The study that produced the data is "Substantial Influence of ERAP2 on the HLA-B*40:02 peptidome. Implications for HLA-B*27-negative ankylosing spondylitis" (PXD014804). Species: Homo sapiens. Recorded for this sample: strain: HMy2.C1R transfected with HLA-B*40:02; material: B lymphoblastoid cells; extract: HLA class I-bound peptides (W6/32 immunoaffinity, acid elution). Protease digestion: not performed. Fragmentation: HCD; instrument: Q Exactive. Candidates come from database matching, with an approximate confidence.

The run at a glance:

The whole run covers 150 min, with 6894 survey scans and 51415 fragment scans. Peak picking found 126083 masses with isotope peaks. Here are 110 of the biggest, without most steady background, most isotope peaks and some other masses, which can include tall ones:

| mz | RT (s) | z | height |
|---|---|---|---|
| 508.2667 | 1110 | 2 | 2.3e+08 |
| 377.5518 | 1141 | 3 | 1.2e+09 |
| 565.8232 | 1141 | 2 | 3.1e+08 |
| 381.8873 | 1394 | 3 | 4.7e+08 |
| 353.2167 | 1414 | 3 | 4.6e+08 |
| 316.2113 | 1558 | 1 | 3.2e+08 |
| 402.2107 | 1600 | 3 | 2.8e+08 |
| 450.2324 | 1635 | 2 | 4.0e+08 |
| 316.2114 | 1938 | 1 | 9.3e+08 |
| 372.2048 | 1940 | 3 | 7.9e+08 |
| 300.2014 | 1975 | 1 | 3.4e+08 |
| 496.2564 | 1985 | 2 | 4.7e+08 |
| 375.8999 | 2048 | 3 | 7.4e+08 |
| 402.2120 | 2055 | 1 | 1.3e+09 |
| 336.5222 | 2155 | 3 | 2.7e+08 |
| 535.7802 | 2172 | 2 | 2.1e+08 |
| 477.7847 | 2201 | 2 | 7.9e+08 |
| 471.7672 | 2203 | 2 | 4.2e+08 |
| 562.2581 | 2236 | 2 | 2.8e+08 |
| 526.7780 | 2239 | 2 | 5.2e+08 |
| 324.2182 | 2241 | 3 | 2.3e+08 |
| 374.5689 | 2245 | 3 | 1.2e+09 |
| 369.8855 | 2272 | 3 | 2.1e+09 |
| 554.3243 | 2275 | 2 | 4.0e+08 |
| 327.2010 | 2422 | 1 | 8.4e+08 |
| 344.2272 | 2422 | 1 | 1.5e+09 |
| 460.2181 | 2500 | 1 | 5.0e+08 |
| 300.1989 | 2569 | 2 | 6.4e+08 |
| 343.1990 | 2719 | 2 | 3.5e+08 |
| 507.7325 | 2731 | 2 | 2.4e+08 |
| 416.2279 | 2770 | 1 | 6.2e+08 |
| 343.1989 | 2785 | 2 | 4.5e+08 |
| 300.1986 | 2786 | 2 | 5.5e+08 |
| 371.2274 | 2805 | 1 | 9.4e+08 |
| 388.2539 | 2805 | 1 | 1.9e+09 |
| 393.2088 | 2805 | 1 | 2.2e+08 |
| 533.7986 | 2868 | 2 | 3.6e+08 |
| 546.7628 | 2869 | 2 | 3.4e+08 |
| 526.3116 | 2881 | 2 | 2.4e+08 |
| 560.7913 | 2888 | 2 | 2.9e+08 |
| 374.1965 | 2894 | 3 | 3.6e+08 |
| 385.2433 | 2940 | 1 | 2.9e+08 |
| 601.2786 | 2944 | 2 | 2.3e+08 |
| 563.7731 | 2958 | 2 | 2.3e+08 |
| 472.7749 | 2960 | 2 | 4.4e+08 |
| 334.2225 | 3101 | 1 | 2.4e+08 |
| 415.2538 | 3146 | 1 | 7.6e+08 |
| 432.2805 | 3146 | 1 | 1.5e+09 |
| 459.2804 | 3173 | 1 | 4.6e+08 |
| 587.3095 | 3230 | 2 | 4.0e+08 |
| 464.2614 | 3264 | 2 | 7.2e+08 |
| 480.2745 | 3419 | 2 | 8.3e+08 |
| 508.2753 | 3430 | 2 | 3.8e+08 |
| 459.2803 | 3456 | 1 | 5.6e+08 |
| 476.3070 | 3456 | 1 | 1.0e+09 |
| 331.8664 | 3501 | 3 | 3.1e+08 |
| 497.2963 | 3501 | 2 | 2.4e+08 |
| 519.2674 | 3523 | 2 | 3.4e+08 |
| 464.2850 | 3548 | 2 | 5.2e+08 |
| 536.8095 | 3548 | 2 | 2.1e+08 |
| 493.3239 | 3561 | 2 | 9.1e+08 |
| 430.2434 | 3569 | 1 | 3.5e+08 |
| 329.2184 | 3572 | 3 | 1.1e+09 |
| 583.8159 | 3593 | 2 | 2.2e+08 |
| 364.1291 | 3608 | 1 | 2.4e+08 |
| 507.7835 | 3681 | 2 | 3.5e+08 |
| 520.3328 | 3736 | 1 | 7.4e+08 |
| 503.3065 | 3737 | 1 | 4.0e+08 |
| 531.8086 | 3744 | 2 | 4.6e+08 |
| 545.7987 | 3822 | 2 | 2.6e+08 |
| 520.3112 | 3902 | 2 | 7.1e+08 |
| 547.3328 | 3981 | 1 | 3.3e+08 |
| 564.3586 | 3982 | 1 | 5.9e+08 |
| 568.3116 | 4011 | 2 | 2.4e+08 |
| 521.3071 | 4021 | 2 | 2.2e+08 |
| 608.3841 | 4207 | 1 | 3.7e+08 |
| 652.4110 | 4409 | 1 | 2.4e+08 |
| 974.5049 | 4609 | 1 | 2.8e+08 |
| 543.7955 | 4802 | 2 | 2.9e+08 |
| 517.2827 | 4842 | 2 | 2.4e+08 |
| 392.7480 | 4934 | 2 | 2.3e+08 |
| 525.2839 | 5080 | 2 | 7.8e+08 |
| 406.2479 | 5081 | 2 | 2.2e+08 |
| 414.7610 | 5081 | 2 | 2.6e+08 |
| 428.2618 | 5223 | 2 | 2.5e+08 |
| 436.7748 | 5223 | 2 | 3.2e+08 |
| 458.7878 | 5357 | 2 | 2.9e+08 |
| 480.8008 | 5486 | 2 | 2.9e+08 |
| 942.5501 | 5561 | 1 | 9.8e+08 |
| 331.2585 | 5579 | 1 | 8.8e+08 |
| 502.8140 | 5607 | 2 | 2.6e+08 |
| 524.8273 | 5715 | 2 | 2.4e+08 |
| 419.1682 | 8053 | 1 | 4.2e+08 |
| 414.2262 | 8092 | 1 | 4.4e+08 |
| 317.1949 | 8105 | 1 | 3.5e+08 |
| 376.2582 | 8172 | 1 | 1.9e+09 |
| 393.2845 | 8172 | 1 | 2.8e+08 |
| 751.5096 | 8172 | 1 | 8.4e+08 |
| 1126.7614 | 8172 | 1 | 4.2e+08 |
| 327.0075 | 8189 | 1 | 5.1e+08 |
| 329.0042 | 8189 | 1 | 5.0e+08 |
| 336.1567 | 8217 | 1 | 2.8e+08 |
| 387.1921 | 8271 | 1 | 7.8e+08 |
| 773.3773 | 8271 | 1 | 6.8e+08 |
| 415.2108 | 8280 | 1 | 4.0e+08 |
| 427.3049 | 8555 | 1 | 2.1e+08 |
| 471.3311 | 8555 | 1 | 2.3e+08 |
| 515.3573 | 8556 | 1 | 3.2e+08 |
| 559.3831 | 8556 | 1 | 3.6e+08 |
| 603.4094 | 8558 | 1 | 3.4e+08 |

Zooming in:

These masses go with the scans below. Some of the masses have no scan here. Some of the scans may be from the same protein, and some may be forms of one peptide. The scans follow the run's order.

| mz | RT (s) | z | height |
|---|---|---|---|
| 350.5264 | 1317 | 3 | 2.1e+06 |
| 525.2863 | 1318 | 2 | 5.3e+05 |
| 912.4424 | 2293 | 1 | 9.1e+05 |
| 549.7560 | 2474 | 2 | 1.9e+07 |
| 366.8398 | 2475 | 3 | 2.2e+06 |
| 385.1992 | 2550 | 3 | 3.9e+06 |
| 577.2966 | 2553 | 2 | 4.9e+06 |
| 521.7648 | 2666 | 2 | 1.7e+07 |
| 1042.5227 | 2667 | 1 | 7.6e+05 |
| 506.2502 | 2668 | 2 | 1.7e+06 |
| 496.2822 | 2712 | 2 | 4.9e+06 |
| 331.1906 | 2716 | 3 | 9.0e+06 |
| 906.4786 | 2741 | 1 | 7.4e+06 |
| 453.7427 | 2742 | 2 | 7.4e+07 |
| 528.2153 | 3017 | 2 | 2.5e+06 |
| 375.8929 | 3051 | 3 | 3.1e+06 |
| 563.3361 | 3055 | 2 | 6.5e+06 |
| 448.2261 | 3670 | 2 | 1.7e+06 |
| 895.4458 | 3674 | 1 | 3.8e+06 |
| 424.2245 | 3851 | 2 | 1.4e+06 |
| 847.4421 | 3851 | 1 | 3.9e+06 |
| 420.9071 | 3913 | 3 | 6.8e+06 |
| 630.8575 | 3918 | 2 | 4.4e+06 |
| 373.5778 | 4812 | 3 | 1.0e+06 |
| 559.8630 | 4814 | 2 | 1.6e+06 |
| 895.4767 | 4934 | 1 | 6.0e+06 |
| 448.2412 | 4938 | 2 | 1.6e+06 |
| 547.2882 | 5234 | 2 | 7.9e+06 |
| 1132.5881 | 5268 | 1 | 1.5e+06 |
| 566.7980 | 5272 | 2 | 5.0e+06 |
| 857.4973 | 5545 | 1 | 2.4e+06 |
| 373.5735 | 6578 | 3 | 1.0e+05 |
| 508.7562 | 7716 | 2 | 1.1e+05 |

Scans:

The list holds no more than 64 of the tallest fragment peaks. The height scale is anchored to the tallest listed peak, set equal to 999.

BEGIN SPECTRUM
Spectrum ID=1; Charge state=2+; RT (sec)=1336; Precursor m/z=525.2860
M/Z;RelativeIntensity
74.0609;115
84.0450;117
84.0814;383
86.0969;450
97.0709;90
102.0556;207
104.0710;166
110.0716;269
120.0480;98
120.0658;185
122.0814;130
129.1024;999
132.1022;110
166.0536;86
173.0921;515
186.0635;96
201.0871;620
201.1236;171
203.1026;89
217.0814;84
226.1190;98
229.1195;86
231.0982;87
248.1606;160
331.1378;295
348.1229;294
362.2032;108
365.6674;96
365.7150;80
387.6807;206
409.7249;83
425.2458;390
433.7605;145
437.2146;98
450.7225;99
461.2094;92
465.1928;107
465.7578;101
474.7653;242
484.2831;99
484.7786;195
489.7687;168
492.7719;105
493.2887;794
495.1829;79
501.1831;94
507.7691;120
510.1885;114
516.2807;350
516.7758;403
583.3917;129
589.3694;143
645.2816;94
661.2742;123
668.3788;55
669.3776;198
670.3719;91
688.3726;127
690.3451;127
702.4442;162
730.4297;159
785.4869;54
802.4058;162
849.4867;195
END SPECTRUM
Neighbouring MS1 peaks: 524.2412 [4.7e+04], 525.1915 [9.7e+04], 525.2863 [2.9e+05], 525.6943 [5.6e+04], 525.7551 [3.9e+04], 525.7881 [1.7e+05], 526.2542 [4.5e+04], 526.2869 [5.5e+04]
Rank 1: AEM[+15.9949]LKVNKT, 0.99
Annotation: y1+ 120.0658, y2+ 248.1606, y3+ 362.2032, y5+ 589.3694, y6+ 702.4442, y7+ 849.4867, y7++ 425.2458, y8++ 489.7687, b2+ 201.0871, b3+ 348.1229, b4+ 461.2094, b6+ 688.3726, b7+ 802.4058, b8++ 465.7578, y1-H2O+ 102.0556, y7-CH4SO+ 785.4869, a2+ 173.0921, parent-CH4SO++ 493.2887, parent-H2O++ 516.2807, parent-NH3++ 516.7758, imm T 74.0609, imm E-H2O 84.0450, imm K-NH3 84.0814, imm L/I 86.0969

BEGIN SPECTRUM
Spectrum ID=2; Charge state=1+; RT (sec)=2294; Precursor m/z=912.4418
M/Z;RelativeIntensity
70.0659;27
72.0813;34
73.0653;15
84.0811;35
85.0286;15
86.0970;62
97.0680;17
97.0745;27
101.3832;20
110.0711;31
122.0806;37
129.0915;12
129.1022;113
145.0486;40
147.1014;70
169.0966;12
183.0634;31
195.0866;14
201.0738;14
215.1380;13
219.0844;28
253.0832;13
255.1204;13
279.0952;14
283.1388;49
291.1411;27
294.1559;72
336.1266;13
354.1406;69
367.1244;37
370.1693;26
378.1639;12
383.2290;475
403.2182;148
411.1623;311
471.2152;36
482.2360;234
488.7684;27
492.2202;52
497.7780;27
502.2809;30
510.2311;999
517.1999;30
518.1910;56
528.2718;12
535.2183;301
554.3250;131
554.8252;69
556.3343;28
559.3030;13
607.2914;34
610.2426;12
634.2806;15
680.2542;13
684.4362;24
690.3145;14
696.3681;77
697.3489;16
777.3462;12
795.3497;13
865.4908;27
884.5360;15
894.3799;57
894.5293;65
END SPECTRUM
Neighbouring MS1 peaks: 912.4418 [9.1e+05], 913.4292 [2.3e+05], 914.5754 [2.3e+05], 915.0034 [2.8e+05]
Rank 1: SEHGVPTSV, 0.99
Annotation: y4+ 403.2182, y6+ 559.3030, y7+ 696.3681, b3+ 354.1406, b4+ 411.1623, b5+ 510.2311, b5-H2O+ 492.2202, b7-H2O+ 690.3145, b8-H2O+ 777.3462, a5+ 482.2360, internal HG 195.0866, internal HGV 294.1559, imm P 70.0659, imm V 72.0813, imm H 110.0711

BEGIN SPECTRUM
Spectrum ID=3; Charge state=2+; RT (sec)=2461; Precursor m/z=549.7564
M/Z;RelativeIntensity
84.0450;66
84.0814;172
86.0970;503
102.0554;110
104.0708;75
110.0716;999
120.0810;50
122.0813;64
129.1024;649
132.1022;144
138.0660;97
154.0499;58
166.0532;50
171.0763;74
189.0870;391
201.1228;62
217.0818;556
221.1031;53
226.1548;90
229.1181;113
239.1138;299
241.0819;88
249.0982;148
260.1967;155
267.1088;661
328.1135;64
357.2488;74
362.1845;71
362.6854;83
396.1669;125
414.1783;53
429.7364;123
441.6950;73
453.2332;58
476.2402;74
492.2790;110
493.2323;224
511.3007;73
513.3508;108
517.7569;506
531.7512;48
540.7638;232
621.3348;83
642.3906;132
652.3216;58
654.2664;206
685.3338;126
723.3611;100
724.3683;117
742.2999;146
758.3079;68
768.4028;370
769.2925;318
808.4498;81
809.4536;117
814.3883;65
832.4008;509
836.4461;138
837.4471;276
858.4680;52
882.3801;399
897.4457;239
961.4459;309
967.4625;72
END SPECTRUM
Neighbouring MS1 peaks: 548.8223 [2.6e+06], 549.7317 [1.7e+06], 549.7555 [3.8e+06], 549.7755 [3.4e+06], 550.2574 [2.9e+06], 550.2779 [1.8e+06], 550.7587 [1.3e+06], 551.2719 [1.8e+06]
Rank 1: HEFTVYRM[+15.9949], 0.99
Annotation: y1+ 166.0532, y5+ 685.3338, y6+ 832.4008, y7+ 961.4459, b2+ 267.1088, b3+ 414.1783, y5-CH4SO+ 621.3348, y6-CH4SO+ 768.4028, y6-H2O+ 814.3883, y7-CH4SO+ 897.4457, b2-H2O+ 249.0982, b3-H2O+ 396.1669, a2+ 239.1138, parent-CH4SO++ 517.7569, imm E-H2O 84.0450, imm E 102.0554, imm H 110.0716, imm F 120.0810

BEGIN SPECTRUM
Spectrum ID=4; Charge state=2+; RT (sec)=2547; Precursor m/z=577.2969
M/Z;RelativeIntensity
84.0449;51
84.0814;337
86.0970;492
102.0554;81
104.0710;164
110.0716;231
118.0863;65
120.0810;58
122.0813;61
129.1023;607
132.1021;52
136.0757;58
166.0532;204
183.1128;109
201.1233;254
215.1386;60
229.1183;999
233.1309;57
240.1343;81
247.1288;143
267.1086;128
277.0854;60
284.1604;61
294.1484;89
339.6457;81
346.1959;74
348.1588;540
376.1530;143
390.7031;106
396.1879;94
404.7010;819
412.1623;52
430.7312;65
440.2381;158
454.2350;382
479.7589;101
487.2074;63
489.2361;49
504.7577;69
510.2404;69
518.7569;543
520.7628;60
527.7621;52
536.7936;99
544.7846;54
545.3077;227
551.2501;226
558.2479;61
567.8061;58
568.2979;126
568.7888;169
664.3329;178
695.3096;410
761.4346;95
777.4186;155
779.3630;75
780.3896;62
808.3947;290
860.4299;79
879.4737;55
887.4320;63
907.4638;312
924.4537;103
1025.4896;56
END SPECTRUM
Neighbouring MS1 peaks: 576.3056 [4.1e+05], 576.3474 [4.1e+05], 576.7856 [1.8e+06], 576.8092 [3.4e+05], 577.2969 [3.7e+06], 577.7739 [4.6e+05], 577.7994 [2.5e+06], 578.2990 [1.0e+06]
Rank 1: KENDAHLVEV, 0.99
Annotation: y1+ 118.0863, y2+ 247.1288, y3+ 346.1959, y9+ 1025.4896, b5+ 558.2479, b6+ 695.3096, b6++ 348.1588, b7+ 808.3947, b7++ 404.7010, b8+ 907.4638, b8++ 454.2350, b9++ 518.7569, y2-H2O+ 229.1183, b2-H2O+ 240.1343, b6-NH3++ 339.6457, b7-NH3++ 396.1879, b9-NH3++ 510.2404, a8+ 879.4737, imm E-H2O 84.0449, imm K-NH3 84.0814, imm L/I 86.0970, imm E 102.0554, imm H 110.0716

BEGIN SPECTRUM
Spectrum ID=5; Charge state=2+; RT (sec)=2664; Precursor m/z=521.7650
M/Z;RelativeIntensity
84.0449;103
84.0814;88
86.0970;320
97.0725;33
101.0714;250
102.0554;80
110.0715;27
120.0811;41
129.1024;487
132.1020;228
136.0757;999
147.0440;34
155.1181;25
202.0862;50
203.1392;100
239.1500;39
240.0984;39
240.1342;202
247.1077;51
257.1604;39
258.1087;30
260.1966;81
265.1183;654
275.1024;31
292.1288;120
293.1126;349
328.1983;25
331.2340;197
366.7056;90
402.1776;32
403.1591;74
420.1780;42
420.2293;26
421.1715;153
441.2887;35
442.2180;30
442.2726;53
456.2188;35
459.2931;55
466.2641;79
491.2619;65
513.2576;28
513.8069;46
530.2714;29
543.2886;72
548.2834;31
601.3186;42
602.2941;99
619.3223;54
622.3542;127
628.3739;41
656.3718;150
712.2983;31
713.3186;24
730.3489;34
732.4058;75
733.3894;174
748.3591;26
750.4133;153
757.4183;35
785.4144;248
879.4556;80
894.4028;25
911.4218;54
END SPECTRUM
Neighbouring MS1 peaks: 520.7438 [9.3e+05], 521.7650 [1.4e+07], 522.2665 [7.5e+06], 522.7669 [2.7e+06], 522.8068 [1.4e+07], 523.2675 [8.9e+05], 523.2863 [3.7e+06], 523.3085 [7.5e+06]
Rank 1: YEQYQKAL, 0.99
Annotation: y1+ 132.1020, y2+ 203.1392, y3+ 331.2340, y4+ 459.2931, y5+ 622.3542, y6+ 750.4133, y7+ 879.4556, b2+ 293.1126, b3+ 421.1715, b5+ 712.2983, b7+ 911.4218, b7++ 456.2188, y6-NH3+ 733.3894, b2-H2O+ 275.1024, b3-H2O+ 403.1591, b7-NH3+ 894.4028, a2+ 265.1183, internal EQ-H2O 240.0984, internal QK 257.1604, internal EQ 258.1087, internal QY 292.1288, internal QKA 328.1983, internal YQKA 491.2619, internal QYQK 548.2834, imm E-H2O 84.0449, imm K-NH3 84.0814, imm L/I 86.0970, imm Q 101.0714, imm E 102.0554, imm Y 136.0757

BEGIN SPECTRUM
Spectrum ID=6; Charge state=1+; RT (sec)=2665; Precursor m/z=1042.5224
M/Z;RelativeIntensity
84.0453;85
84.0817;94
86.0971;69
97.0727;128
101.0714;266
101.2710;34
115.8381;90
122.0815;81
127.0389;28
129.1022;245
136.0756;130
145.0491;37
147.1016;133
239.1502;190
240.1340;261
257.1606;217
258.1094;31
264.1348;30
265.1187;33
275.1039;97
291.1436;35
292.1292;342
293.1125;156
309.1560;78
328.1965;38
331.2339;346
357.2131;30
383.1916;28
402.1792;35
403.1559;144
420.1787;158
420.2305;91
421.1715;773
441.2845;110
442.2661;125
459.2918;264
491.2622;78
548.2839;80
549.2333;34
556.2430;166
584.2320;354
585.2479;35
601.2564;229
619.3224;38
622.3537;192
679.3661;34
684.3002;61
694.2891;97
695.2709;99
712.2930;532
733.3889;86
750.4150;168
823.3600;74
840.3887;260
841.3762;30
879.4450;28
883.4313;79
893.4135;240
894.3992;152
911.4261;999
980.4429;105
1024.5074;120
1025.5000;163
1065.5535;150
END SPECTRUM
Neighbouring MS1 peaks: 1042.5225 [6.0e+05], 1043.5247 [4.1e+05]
The same neutral mass as scan 5, in a different charge state and at about the same time. Recurring here: scan 5's b2+, b3+, b5+, b7+, y3+, y4+, y5+ and y6+.
Rank 1: YEQYQKAL, 0.99
Annotation: y3+ 331.2339, y4+ 459.2918, y5+ 622.3537, y6+ 750.4150, b2+ 293.1125, b3+ 421.1715, b4+ 584.2320, b5+ 712.2930, b6+ 840.3887, b7+ 911.4261, y4-H2O+ 441.2845, y4-NH3+ 442.2661, y6-NH3+ 733.3889, b5-H2O+ 694.2891, b5-NH3+ 695.2709, b6-NH3+ 823.3600, b7-H2O+ 893.4135, b7-NH3+ 894.3992, a2+ 265.1187, a4+ 556.2430, a5+ 684.3002, a7+ 883.4313, parent-H2O+ 1024.5074, parent-NH3+ 1025.5000, internal QK 257.1606, internal EQ 258.1094, internal QY-CO 264.1348, internal QY 292.1292, internal QKA 328.1965, internal YQKA 491.2622, internal QYQK 548.2839, internal EQYQ 549.2333, imm E-H2O 84.0453, imm K-NH3 84.0817, imm L/I 86.0971, imm Q 101.0714, imm Y 136.0756

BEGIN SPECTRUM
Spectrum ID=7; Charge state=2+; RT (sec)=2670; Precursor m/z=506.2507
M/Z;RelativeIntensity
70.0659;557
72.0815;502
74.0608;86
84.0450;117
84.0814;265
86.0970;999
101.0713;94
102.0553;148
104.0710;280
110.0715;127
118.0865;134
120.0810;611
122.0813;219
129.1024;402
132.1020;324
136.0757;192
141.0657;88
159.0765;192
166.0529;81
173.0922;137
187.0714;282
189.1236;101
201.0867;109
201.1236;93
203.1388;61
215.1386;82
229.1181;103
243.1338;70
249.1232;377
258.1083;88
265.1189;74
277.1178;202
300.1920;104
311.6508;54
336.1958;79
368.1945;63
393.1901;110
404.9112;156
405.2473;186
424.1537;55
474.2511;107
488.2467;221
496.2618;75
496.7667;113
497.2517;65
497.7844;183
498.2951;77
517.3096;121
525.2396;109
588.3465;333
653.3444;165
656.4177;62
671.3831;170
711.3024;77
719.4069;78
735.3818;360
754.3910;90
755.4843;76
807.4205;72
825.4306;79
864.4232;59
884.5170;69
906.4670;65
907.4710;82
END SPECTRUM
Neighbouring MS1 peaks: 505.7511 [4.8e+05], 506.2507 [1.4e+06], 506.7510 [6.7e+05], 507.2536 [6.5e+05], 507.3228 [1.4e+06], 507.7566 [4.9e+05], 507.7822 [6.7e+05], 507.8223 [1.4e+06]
Rank 1: FEM[+15.9949]ATRAGL, 0.99
Annotation: y1+ 132.1020, y2+ 189.1236, y5+ 517.3096, y6+ 588.3465, y7+ 735.3818, y7++ 368.1945, y8+ 864.4232, b2+ 277.1178, b3+ 424.1537, y7-CH4SO+ 671.3831, y7-CH4SO++ 336.1958, a2+ 249.1232, parent-CH4SO++ 474.2511, imm T 74.0608, imm E-H2O 84.0450, imm L/I 86.0970, imm E 102.0553, imm F 120.0810

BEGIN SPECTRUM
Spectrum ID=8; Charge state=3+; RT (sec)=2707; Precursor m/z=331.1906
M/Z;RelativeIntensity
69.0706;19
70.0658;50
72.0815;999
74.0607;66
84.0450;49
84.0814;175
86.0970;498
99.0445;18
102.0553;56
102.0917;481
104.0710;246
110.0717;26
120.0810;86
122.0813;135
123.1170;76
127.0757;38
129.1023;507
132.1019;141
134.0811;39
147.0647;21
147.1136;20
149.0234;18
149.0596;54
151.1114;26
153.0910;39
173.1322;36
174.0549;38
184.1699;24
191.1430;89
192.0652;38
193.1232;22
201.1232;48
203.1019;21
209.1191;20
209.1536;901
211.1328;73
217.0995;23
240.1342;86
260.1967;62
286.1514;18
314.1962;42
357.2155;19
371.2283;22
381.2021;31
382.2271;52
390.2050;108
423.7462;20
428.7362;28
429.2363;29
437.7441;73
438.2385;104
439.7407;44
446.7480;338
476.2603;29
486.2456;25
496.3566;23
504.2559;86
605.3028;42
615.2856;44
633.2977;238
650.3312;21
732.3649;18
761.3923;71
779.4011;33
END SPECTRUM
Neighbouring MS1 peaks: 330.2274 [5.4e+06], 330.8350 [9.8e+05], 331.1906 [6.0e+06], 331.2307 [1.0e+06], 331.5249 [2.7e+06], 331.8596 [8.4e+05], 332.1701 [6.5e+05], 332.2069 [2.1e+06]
Rank 1: VERFAEKL, 0.98
Annotation: y1+ 132.1019, y2+ 260.1967, y6++ 382.2271, y7++ 446.7480, b6+ 732.3649, y3-H2O+ 371.2283, y7-H2O++ 437.7441, y7-NH3++ 438.2385, a2+ 201.1232, internal ERFA 504.2559, imm V 72.0815, imm E-H2O 84.0450, imm K-NH3 84.0814, imm L/I 86.0970, imm E 102.0553, imm F 120.0810

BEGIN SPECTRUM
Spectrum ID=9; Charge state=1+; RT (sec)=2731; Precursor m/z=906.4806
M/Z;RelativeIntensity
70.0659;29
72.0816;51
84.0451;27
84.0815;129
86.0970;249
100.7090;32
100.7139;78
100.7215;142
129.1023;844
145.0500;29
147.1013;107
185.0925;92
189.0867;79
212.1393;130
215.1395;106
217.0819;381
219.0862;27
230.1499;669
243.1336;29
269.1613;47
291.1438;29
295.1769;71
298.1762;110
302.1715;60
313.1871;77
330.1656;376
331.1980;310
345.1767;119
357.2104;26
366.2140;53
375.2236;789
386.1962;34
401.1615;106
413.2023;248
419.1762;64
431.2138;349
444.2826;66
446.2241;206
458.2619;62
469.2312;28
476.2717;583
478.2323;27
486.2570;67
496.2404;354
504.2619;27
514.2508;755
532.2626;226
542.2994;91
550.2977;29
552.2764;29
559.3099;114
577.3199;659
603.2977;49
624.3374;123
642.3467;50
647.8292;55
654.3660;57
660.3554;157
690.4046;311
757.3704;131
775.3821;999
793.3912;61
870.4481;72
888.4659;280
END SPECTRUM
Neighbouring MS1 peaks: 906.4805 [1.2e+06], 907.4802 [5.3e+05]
Rank 1: SEITTKDL, 0.99
Annotation: y3+ 375.2236, y4+ 476.2717, y5+ 577.3199, y6+ 690.4046, b2+ 217.0819, b3+ 330.1656, b4+ 431.2138, b5+ 532.2626, b6+ 660.3554, b7+ 775.3821, y3-H2O+ 357.2104, y4-H2O+ 458.2619, y5-H2O+ 559.3099, b4-H2O+ 413.2023, b5-H2O+ 514.2508, b6-H2O+ 642.3467, b7-H2O+ 757.3704, a2+ 189.0867, a3+ 302.1715, parent-H2O+ 888.4659, internal TK-H2O 212.1393, internal IT 215.1395, internal TK 230.1499, internal EI 243.1336, internal TTK-H2O 313.1871, internal TTK 331.1980, internal TKD 345.1767, internal ITTK 444.2826, internal TTKD 446.2241, imm E-H2O 84.0451, imm K-NH3 84.0815, imm L/I 86.0970

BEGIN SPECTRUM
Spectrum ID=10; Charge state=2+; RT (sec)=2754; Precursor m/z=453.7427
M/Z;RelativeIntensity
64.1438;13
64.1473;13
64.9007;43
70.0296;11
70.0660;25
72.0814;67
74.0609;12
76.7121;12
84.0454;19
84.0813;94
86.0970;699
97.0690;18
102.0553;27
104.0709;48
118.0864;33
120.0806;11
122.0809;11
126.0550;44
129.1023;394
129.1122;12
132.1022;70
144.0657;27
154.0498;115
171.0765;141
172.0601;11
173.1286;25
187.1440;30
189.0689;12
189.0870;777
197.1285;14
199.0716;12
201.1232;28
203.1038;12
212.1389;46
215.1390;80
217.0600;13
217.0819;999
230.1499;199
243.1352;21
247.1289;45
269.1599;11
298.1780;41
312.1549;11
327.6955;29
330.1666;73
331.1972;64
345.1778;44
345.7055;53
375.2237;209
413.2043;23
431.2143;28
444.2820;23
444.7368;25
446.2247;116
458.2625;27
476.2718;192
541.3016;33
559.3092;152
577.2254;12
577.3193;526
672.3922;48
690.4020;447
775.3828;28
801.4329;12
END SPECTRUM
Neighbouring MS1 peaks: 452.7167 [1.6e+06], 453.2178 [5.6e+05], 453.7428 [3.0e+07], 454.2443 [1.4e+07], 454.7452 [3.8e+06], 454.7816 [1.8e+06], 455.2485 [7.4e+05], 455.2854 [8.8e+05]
The same neutral mass as scan 9, at another charge and at about the same time. Recurring here: that scan's b2+, b3+, b4+, b7+, y3+, y4+, y5+ and y6+.
Rank 1: SEITTKDL, 0.99
Annotation: y1+ 132.1022, y2+ 247.1289, y3+ 375.2237, y4+ 476.2718, y5+ 577.3193, y6+ 690.4020, y6++ 345.7055, b2+ 217.0819, b3+ 330.1666, b4+ 431.2143, b7+ 775.3828, y4-H2O+ 458.2625, y5-H2O+ 559.3092, y6-H2O+ 672.3922, y7-H2O+ 801.4329, b2-H2O+ 199.0716, b3-H2O+ 312.1549, b4-H2O+ 413.2043, a2+ 189.0870, parent-H2O++ 444.7368, internal IT-CO 187.1440, internal IT-H2O 197.1285, internal TT 203.1038, internal TK-H2O 212.1389, internal IT 215.1390, internal TK 230.1499, internal EI 243.1352, internal TTK 331.1972, internal TKD 345.1778, internal ITTK 444.2820, internal TTKD 446.2247, imm T 74.0609, imm E-H2O 84.0454, imm K-NH3 84.0813, imm L/I 86.0970, imm E 102.0553

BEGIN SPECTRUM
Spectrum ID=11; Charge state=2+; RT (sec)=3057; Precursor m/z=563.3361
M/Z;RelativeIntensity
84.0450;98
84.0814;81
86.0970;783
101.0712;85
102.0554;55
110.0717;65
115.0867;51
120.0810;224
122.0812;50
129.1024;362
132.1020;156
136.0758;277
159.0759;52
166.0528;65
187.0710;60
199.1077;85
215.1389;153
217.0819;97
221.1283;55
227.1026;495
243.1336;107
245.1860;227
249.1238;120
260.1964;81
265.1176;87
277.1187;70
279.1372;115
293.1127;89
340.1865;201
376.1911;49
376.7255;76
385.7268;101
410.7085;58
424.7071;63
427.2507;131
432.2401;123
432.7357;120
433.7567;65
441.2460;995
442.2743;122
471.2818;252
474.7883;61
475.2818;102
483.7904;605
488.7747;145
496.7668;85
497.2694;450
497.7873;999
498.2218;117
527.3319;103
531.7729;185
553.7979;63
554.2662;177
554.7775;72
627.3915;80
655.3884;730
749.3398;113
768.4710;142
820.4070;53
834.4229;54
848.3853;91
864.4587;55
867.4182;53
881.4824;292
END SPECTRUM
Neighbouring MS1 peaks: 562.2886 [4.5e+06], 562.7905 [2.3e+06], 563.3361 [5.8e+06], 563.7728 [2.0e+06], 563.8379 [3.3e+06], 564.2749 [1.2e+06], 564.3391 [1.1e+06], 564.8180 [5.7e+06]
Rank 1: REKIQPEIL, 0.99
Annotation: y1+ 132.1020, y2+ 245.1860, y4+ 471.2818, b4+ 527.3319, b5+ 655.3884, b6++ 376.7255, b7+ 881.4824, b7++ 441.2460, b8++ 497.7873, b7-NH3+ 864.4587, b7-H2O++ 432.2401, b7-NH3++ 432.7357, a5+ 627.3915, internal PE-CO 199.1077, internal EI-CO 215.1389, internal PE 227.1026, internal EI 243.1336, internal PEI 340.1865, imm E-H2O 84.0450, imm K-NH3 84.0814, imm L/I 86.0970, imm Q 101.0712, imm E 102.0554

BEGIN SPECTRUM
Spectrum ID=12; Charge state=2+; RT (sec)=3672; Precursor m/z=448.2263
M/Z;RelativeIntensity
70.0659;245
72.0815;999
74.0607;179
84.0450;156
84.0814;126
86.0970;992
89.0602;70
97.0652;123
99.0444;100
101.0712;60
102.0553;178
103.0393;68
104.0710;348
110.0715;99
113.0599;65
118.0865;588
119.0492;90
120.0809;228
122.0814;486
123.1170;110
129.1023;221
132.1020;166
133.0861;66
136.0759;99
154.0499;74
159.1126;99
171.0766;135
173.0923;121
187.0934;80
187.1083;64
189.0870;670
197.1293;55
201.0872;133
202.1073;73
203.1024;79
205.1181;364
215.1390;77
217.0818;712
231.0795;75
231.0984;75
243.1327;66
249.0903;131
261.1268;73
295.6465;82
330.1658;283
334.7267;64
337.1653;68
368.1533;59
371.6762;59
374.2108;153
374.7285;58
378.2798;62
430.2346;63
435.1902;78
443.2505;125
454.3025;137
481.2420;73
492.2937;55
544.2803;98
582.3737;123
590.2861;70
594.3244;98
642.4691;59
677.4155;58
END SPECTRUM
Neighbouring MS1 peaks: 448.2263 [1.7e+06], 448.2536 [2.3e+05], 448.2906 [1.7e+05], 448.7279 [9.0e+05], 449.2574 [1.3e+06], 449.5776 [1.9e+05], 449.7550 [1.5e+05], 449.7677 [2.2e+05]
Rank 1: SELIM[+15.9949]TSV, 0.99
Annotation: y1+ 118.0865, y2+ 205.1181, b2+ 217.0818, b3+ 330.1658, b4+ 443.2505, b5+ 590.2861, y2-H2O+ 187.1083, y4-H2O+ 435.1902, a2+ 189.0870, internal EL-CO 215.1390, internal M[+15.9949]T-H2O 231.0795, internal EL 243.1327, internal M[+15.9949]T 249.0903, internal IM[+15.9949] 261.1268, internal LIM[+15.9949] 374.2108, imm V 72.0815, imm T 74.0607, imm E-H2O 84.0450, imm L/I 86.0970, imm E 102.0553

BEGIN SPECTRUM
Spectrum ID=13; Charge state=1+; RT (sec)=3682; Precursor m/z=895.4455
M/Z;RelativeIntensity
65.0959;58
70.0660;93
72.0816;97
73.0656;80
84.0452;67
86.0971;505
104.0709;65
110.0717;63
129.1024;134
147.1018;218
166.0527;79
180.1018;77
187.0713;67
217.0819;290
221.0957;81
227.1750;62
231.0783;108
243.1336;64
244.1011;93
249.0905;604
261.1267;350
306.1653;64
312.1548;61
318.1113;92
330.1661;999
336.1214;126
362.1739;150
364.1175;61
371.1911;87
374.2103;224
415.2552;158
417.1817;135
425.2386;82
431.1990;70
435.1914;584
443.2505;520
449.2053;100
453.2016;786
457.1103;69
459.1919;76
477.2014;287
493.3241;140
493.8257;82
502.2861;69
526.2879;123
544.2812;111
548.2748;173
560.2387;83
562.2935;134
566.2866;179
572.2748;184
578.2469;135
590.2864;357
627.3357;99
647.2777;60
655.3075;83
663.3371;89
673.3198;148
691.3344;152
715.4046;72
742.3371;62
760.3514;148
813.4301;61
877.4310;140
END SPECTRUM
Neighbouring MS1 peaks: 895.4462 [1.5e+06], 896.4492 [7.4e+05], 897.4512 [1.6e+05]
Same neutral mass as scan 12, in a different charge state and at about the same time. The peaks in common include scan 12's b2+, b3+, b4+ and b5+.
Rank 1: SELIM[+15.9949]TSV, 0.99
Annotation: y3+ 306.1653, y4+ 453.2016, y5+ 566.2866, b2+ 217.0819, b3+ 330.1661, b4+ 443.2505, b5+ 590.2864, b6+ 691.3344, y4-H2O+ 435.1914, y5-CH4SO+ 502.2861, y5-H2O+ 548.2748, b4-H2O+ 425.2386, b5-CH4SO+ 526.2879, b5-H2O+ 572.2748, b6-CH4SO+ 627.3357, b6-H2O+ 673.3198, b7-H2O+ 760.3514, a4+ 415.2552, a5+ 562.2935, a6+ 663.3371, parent-H2O+ 877.4310, internal M[+15.9949]T-CO 221.0957, internal LI 227.1750, internal M[+15.9949]T-H2O 231.0783, internal EL 243.1336, internal M[+15.9949]T 249.0905, internal IM[+15.9949] 261.1267, internal M[+15.9949]TS-H2O 318.1113, internal M[+15.9949]TS 336.1214, internal IM[+15.9949]T 362.1739, internal LIM[+15.9949] 374.2103, internal IM[+15.9949]TS 449.2053, imm V 72.0816, imm E-H2O 84.0452, imm L/I 86.0971

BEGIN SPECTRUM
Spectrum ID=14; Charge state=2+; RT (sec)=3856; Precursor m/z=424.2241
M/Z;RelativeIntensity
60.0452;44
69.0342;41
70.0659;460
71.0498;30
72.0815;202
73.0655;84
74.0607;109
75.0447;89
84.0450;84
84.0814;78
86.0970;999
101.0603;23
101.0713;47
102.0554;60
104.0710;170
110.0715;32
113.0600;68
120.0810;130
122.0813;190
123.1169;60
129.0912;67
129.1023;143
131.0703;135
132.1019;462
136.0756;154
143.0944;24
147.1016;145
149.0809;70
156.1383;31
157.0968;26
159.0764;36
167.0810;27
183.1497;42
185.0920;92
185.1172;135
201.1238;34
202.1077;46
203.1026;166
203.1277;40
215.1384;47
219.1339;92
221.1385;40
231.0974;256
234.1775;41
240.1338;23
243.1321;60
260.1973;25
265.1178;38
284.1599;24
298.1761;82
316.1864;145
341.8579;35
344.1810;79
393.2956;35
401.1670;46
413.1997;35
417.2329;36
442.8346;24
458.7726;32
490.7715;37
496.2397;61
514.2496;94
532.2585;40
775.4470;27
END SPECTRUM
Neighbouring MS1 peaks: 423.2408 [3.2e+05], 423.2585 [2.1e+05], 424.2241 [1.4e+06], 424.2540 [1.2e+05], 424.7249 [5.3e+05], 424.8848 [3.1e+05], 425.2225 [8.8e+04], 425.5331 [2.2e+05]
Rank 1: TEISTPSL, 0.98
Annotation: y1+ 132.1019, y2+ 219.1339, y3+ 316.1864, y4+ 417.2329, b2+ 231.0974, b3+ 344.1810, b5+ 532.2585, y2-H2O+ 201.1238, y3-H2O+ 298.1761, b4-H2O+ 413.1997, b5-H2O+ 514.2496, a1+ 74.0607, a2+ 203.1026, internal PS-CO 157.0968, internal PS-H2O 167.0810, internal PS 185.0920, internal EI-CO 215.1384, internal EI 243.1321, imm S 60.0452, imm P 70.0659, imm E-H2O 84.0450, imm L/I 86.0970, imm E 102.0554

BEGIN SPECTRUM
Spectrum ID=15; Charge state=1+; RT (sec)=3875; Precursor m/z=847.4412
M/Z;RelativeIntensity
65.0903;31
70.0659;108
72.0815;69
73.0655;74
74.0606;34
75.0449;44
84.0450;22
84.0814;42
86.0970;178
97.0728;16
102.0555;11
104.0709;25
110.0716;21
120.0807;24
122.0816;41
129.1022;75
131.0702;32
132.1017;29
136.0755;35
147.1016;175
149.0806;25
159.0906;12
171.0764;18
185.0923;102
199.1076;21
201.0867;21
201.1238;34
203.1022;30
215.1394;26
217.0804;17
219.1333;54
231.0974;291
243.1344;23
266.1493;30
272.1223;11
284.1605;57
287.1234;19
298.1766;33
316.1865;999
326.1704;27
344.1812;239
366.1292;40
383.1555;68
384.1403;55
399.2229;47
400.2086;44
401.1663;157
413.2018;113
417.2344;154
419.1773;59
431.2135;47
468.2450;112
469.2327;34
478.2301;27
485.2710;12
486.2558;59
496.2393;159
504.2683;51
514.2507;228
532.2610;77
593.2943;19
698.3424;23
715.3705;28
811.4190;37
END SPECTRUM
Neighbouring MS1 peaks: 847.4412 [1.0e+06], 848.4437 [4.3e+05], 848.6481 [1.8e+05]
Same neutral mass as scan 14, in a different charge state and at about the same time. The peaks in common include scan 14's b2+, b3+, b5+, y1+, y2+, y3+ and y4+.
Rank 1: TEISTPSL, 0.99
Annotation: y1+ 132.1017, y2+ 219.1333, y3+ 316.1865, y4+ 417.2344, y5+ 504.2683, b2+ 231.0974, b3+ 344.1812, b4+ 431.2135, b5+ 532.2610, y2-H2O+ 201.1238, y3-H2O+ 298.1766, y4-H2O+ 399.2229, y5-H2O+ 486.2558, b4-H2O+ 413.2018, b5-H2O+ 514.2507, a1+ 74.0606, a2+ 203.1022, internal PS 185.0923, internal TP 199.1076, internal EI-CO 215.1394, internal EI 243.1344, imm P 70.0659, imm E-H2O 84.0450, imm L/I 86.0970, imm E 102.0555

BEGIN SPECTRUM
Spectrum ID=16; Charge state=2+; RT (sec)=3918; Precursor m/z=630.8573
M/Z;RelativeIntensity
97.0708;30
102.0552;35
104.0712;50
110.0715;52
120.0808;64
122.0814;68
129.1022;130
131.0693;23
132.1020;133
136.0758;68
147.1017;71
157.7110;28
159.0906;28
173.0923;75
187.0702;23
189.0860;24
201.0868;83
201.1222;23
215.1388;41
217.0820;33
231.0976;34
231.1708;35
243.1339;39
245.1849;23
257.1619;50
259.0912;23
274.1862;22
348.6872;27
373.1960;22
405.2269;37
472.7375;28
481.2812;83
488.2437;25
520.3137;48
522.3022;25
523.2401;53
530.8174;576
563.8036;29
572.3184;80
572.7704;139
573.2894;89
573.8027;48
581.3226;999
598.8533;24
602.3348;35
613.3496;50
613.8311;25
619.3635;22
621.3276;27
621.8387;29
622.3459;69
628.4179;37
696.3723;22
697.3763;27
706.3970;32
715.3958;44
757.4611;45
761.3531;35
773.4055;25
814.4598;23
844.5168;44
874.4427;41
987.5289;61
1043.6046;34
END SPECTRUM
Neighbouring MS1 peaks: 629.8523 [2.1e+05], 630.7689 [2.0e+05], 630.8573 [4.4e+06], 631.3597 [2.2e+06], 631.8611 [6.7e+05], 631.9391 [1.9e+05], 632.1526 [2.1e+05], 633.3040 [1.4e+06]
Rank 1: AEFREQILRV, 0.99
Annotation: y2+ 274.1862, y5+ 628.4179, y6+ 757.4611, y8++ 530.8174, b2+ 201.0868, b6+ 761.3531, b7+ 874.4427, b8+ 987.5289, b9++ 572.3184, y2-NH3+ 257.1619, y8-NH3+ 1043.6046, y8-NH3++ 522.3022, b9-NH3++ 563.8036, a2+ 173.0923, parent-NH3++ 622.3459, imm E 102.0552, imm F 120.0808

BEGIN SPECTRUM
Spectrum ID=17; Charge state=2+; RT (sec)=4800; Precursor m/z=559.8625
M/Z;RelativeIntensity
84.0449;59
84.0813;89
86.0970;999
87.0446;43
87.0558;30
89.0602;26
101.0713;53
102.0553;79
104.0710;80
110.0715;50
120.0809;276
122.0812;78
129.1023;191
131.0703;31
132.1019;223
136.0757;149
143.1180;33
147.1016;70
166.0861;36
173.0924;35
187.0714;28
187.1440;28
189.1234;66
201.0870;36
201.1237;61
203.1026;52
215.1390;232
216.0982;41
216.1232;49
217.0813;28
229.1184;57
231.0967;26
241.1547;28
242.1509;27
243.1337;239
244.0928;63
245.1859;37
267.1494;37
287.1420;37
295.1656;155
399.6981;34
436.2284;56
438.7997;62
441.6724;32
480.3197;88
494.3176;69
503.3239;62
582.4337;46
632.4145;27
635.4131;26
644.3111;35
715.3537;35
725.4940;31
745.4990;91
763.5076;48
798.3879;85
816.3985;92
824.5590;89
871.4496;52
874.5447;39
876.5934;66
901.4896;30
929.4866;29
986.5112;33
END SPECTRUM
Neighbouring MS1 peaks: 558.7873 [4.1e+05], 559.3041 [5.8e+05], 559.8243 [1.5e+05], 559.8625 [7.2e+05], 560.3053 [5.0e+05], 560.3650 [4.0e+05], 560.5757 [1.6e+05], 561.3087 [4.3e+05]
Rank 1: LELKKLVYL, 0.99
Annotation: y1+ 132.1019, y2+ 295.1656, y5+ 635.4131, y6+ 763.5076, y7+ 876.5934, y7++ 438.7997, y8++ 503.3239, b2+ 243.1337, b6+ 725.4940, b7+ 824.5590, b8++ 494.3176, a2+ 215.1390, imm E-H2O 84.0449, imm K-NH3 84.0813, imm L/I 86.0970, imm E 102.0553, imm Y 136.0757

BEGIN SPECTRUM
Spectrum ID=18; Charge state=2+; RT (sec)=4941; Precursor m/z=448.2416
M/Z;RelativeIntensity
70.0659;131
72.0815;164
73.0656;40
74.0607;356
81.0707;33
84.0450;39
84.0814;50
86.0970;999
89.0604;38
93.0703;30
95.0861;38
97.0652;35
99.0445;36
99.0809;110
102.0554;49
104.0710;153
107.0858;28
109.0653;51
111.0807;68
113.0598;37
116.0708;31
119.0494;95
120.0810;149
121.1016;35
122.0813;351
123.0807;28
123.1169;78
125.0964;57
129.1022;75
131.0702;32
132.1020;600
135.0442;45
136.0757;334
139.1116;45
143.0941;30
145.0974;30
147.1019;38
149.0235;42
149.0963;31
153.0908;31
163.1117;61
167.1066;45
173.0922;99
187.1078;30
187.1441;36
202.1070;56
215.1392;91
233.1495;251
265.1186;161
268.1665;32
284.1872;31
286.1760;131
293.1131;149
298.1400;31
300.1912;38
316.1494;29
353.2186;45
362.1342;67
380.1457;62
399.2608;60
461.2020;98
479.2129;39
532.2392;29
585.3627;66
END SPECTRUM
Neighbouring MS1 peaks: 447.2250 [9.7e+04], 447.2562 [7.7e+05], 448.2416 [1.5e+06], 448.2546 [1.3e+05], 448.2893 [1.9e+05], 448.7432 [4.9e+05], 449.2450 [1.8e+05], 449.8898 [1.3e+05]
Rank 1: YESVIATL, 0.98
Annotation: y1+ 132.1020, y2+ 233.1495, b2+ 293.1131, b3+ 380.1457, b4+ 479.2129, y2-H2O+ 215.1392, y3-H2O+ 286.1760, y4-H2O+ 399.2608, y6-H2O+ 585.3627, b3-H2O+ 362.1342, b4-H2O+ 461.2020, a2+ 265.1186, internal AT-CO 145.0974, internal AT 173.0922, internal SV 187.1078, internal ESV-H2O 298.1400, internal SVI 300.1912, internal ESV 316.1494, imm V 72.0815, imm T 74.0607, imm E-H2O 84.0450, imm L/I 86.0970, imm E 102.0554, imm Y 136.0757

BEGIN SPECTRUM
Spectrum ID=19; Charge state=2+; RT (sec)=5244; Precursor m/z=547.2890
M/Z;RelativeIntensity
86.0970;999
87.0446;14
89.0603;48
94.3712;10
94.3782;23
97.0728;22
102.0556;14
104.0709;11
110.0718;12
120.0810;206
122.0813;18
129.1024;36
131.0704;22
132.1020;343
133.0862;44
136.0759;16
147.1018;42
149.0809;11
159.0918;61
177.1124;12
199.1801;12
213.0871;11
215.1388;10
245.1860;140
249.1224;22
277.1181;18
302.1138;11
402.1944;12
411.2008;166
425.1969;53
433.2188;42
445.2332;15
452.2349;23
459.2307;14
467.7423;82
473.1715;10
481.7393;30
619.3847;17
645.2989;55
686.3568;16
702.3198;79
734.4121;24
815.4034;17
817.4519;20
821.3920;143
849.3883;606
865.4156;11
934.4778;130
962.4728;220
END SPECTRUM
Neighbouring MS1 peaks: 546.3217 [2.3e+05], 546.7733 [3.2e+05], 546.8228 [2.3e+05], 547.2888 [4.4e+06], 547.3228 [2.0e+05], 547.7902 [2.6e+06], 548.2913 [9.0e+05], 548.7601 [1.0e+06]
Rank 1: FERPDGFLL, 0.99
Annotation: y1+ 132.1020, y2+ 245.1860, y7+ 817.4519, b2+ 277.1181, b3+ 433.2188, b5+ 645.2989, b6+ 702.3198, b7+ 849.3883, b7++ 425.1969, b8+ 962.4728, b8++ 481.7393, a2+ 249.1224, a7+ 821.3920, a8+ 934.4778, internal PD 213.0871, imm L/I 86.0970, imm E 102.0556, imm F 120.0810

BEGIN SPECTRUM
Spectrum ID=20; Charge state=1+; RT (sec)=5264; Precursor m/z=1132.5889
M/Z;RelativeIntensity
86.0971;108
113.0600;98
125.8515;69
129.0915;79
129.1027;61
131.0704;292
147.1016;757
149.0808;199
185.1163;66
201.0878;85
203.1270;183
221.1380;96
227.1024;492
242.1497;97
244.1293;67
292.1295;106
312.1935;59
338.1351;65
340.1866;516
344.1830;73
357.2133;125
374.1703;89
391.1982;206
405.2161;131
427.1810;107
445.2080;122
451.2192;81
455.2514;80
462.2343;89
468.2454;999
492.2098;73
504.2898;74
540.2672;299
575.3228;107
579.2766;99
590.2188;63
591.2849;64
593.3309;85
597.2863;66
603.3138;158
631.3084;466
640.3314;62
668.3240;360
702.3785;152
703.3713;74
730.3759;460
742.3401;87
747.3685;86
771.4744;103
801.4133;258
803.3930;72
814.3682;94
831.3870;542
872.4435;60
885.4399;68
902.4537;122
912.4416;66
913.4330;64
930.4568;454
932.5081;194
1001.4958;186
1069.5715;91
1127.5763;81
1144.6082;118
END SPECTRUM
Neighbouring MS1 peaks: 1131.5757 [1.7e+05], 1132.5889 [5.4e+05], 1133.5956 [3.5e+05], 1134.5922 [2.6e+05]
Rank 1: AEPELQYVAL, 0.99
Annotation: y5+ 593.3309, y8+ 932.5081, b2+ 201.0878, b4+ 427.1810, b5+ 540.2672, b6+ 668.3240, b7+ 831.3870, b8+ 930.4568, b9+ 1001.4958, b7-NH3+ 814.3682, b8-H2O+ 912.4416, b8-NH3+ 913.4330, a6+ 640.3314, a7+ 803.3930, internal PEL 340.1866, internal QYV 391.1982, internal LQY 405.2161, internal QYVA 462.2343, internal PELQ 468.2454, internal PELQY 631.3084, internal PELQYV 730.3759, imm L/I 86.0971

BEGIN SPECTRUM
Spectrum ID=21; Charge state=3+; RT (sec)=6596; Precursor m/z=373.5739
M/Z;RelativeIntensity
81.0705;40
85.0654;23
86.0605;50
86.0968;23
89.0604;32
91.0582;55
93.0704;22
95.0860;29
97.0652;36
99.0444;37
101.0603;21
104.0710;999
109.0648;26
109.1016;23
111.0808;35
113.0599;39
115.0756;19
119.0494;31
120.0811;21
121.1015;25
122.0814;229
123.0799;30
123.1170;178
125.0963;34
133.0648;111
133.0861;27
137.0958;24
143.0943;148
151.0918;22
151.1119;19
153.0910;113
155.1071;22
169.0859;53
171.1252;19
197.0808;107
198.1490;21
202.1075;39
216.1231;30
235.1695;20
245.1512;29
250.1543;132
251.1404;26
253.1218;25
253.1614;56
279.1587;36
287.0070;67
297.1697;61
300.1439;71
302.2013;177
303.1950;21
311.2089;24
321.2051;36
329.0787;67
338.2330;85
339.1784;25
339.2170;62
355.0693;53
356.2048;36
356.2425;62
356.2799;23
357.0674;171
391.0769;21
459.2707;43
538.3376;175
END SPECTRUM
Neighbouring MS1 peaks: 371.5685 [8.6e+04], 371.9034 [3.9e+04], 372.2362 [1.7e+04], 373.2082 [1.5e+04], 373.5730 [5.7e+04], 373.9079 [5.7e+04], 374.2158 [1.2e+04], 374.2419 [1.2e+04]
Rank 1: unassigned

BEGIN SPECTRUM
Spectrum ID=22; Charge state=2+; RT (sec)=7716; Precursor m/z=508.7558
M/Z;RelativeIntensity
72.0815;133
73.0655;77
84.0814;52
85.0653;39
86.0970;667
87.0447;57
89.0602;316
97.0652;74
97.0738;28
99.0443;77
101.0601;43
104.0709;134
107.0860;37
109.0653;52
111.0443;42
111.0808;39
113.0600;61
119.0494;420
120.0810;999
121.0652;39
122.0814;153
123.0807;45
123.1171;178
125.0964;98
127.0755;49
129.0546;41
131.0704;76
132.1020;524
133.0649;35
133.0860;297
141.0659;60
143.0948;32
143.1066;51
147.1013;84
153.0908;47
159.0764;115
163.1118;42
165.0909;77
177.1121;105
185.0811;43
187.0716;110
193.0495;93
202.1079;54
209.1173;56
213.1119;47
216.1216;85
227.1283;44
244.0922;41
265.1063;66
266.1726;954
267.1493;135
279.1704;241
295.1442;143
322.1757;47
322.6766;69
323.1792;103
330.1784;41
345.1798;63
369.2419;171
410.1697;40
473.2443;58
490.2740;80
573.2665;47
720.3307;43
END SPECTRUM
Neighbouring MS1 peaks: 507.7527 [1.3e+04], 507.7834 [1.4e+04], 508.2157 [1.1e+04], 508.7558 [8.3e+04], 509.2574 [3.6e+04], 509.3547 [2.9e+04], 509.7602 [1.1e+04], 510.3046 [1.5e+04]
Rank 1: GEGSLFFFL, 0.80; else ADGFALYFL, 0.05; else other, 0.15
The fragments do not clearly separate these candidates.
Annotation, taking the likeliest candidate: y1+ 132.1020, y2+ 279.1704, b2+ 187.0716, b3+ 244.0922, b6-H2O+ 573.2665, b7-H2O+ 720.3307, a2+ 159.0764, imm L/I 86.0970, imm F 120.0810

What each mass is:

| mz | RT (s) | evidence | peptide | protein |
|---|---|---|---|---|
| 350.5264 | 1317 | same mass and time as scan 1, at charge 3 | AEM[+15.9949]LKVNKT | TMOD3 |
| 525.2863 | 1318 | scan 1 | AEM[+15.9949]LKVNKT | TMOD3 |
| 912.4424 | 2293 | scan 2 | SEHGVPTSV | STRN4 |
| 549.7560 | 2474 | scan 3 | HEFTVYRM[+15.9949] | NCLN |
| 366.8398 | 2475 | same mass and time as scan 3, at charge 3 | HEFTVYRM[+15.9949] | NCLN |
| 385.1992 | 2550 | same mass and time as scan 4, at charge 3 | KENDAHLVEV | TMOD3 |
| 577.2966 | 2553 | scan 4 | KENDAHLVEV | TMOD3 |
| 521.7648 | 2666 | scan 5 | YEQYQKAL | NCLN |
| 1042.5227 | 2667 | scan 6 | YEQYQKAL | NCLN |
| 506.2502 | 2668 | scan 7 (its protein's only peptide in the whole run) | FEM[+15.9949]ATRAGL | RHOC (rests on one peptide) |
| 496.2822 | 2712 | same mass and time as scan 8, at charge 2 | VERFAEKL | BTG3 |
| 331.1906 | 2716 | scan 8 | VERFAEKL | BTG3 |
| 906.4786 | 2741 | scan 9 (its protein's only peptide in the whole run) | SEITTKDL | PTMA (rests on one peptide) |
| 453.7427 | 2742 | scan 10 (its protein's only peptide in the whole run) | SEITTKDL | PTMA (rests on one peptide) |
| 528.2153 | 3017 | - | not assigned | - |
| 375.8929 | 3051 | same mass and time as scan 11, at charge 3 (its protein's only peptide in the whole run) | REKIQPEIL | ELMO2 (rests on one peptide) |
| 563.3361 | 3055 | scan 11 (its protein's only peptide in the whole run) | REKIQPEIL | ELMO2 (rests on one peptide) |
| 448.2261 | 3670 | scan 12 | SELIM[+15.9949]TSV | TASL |
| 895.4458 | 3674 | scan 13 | SELIM[+15.9949]TSV | TASL |
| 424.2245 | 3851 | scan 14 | TEISTPSL | TASL |
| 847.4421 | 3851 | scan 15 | TEISTPSL | TASL |
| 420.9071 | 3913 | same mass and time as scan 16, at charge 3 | AEFREQILRV | RALB |
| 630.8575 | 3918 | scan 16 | AEFREQILRV | RALB |
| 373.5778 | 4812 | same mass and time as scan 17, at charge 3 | LELKKLVYL | AP1B1 (or a close relative) |
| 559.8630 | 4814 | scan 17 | LELKKLVYL | AP1B1 (or a close relative) |
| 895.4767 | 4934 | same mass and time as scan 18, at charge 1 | YESVIATL | AP1B1 |
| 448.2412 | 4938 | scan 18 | YESVIATL | AP1B1 |
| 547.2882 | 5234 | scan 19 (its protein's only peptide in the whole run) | FERPDGFLL | PIM3 (rests on one peptide) |
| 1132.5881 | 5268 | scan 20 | AEPELQYVAL | AP1B1 |
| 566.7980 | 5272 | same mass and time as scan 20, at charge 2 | AEPELQYVAL | AP1B1 |
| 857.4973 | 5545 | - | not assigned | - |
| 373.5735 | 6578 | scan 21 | not assigned | - |
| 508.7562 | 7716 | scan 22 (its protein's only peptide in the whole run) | GEGSLFFFL (uncertain) | ARMCX3, if the peptide is right (rests on one peptide) |

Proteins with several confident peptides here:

- Scans 1 and 4: 2 peptides of Tropomodulin-3 (TMOD3, Q9NYL9). These scans cover residues 194-203 and 248-256 of its 352 residues.
- Scans 3, 5 and 6: 2 peptides of BOS complex subunit NCLN (NCLN, Q969V3). These scans cover residues 44-51 and 94-101 of its 563 residues.
- Scans 12, 13, 14 and 15: 2 peptides of TLR adapter interacting with SLC15A4 on the lysosome (TASL, Q9HAI6). These scans cover residues 242-249 and 284-291 of its 301 residues.
- Scans 17, 18 and 20: 3 peptides of AP-1 complex subunit beta-1 (AP1B1, Q10567). These scans cover residues 63-71, 294-303 and 425-432 of its 949 residues. 1 of the peptides could also come from a close relative.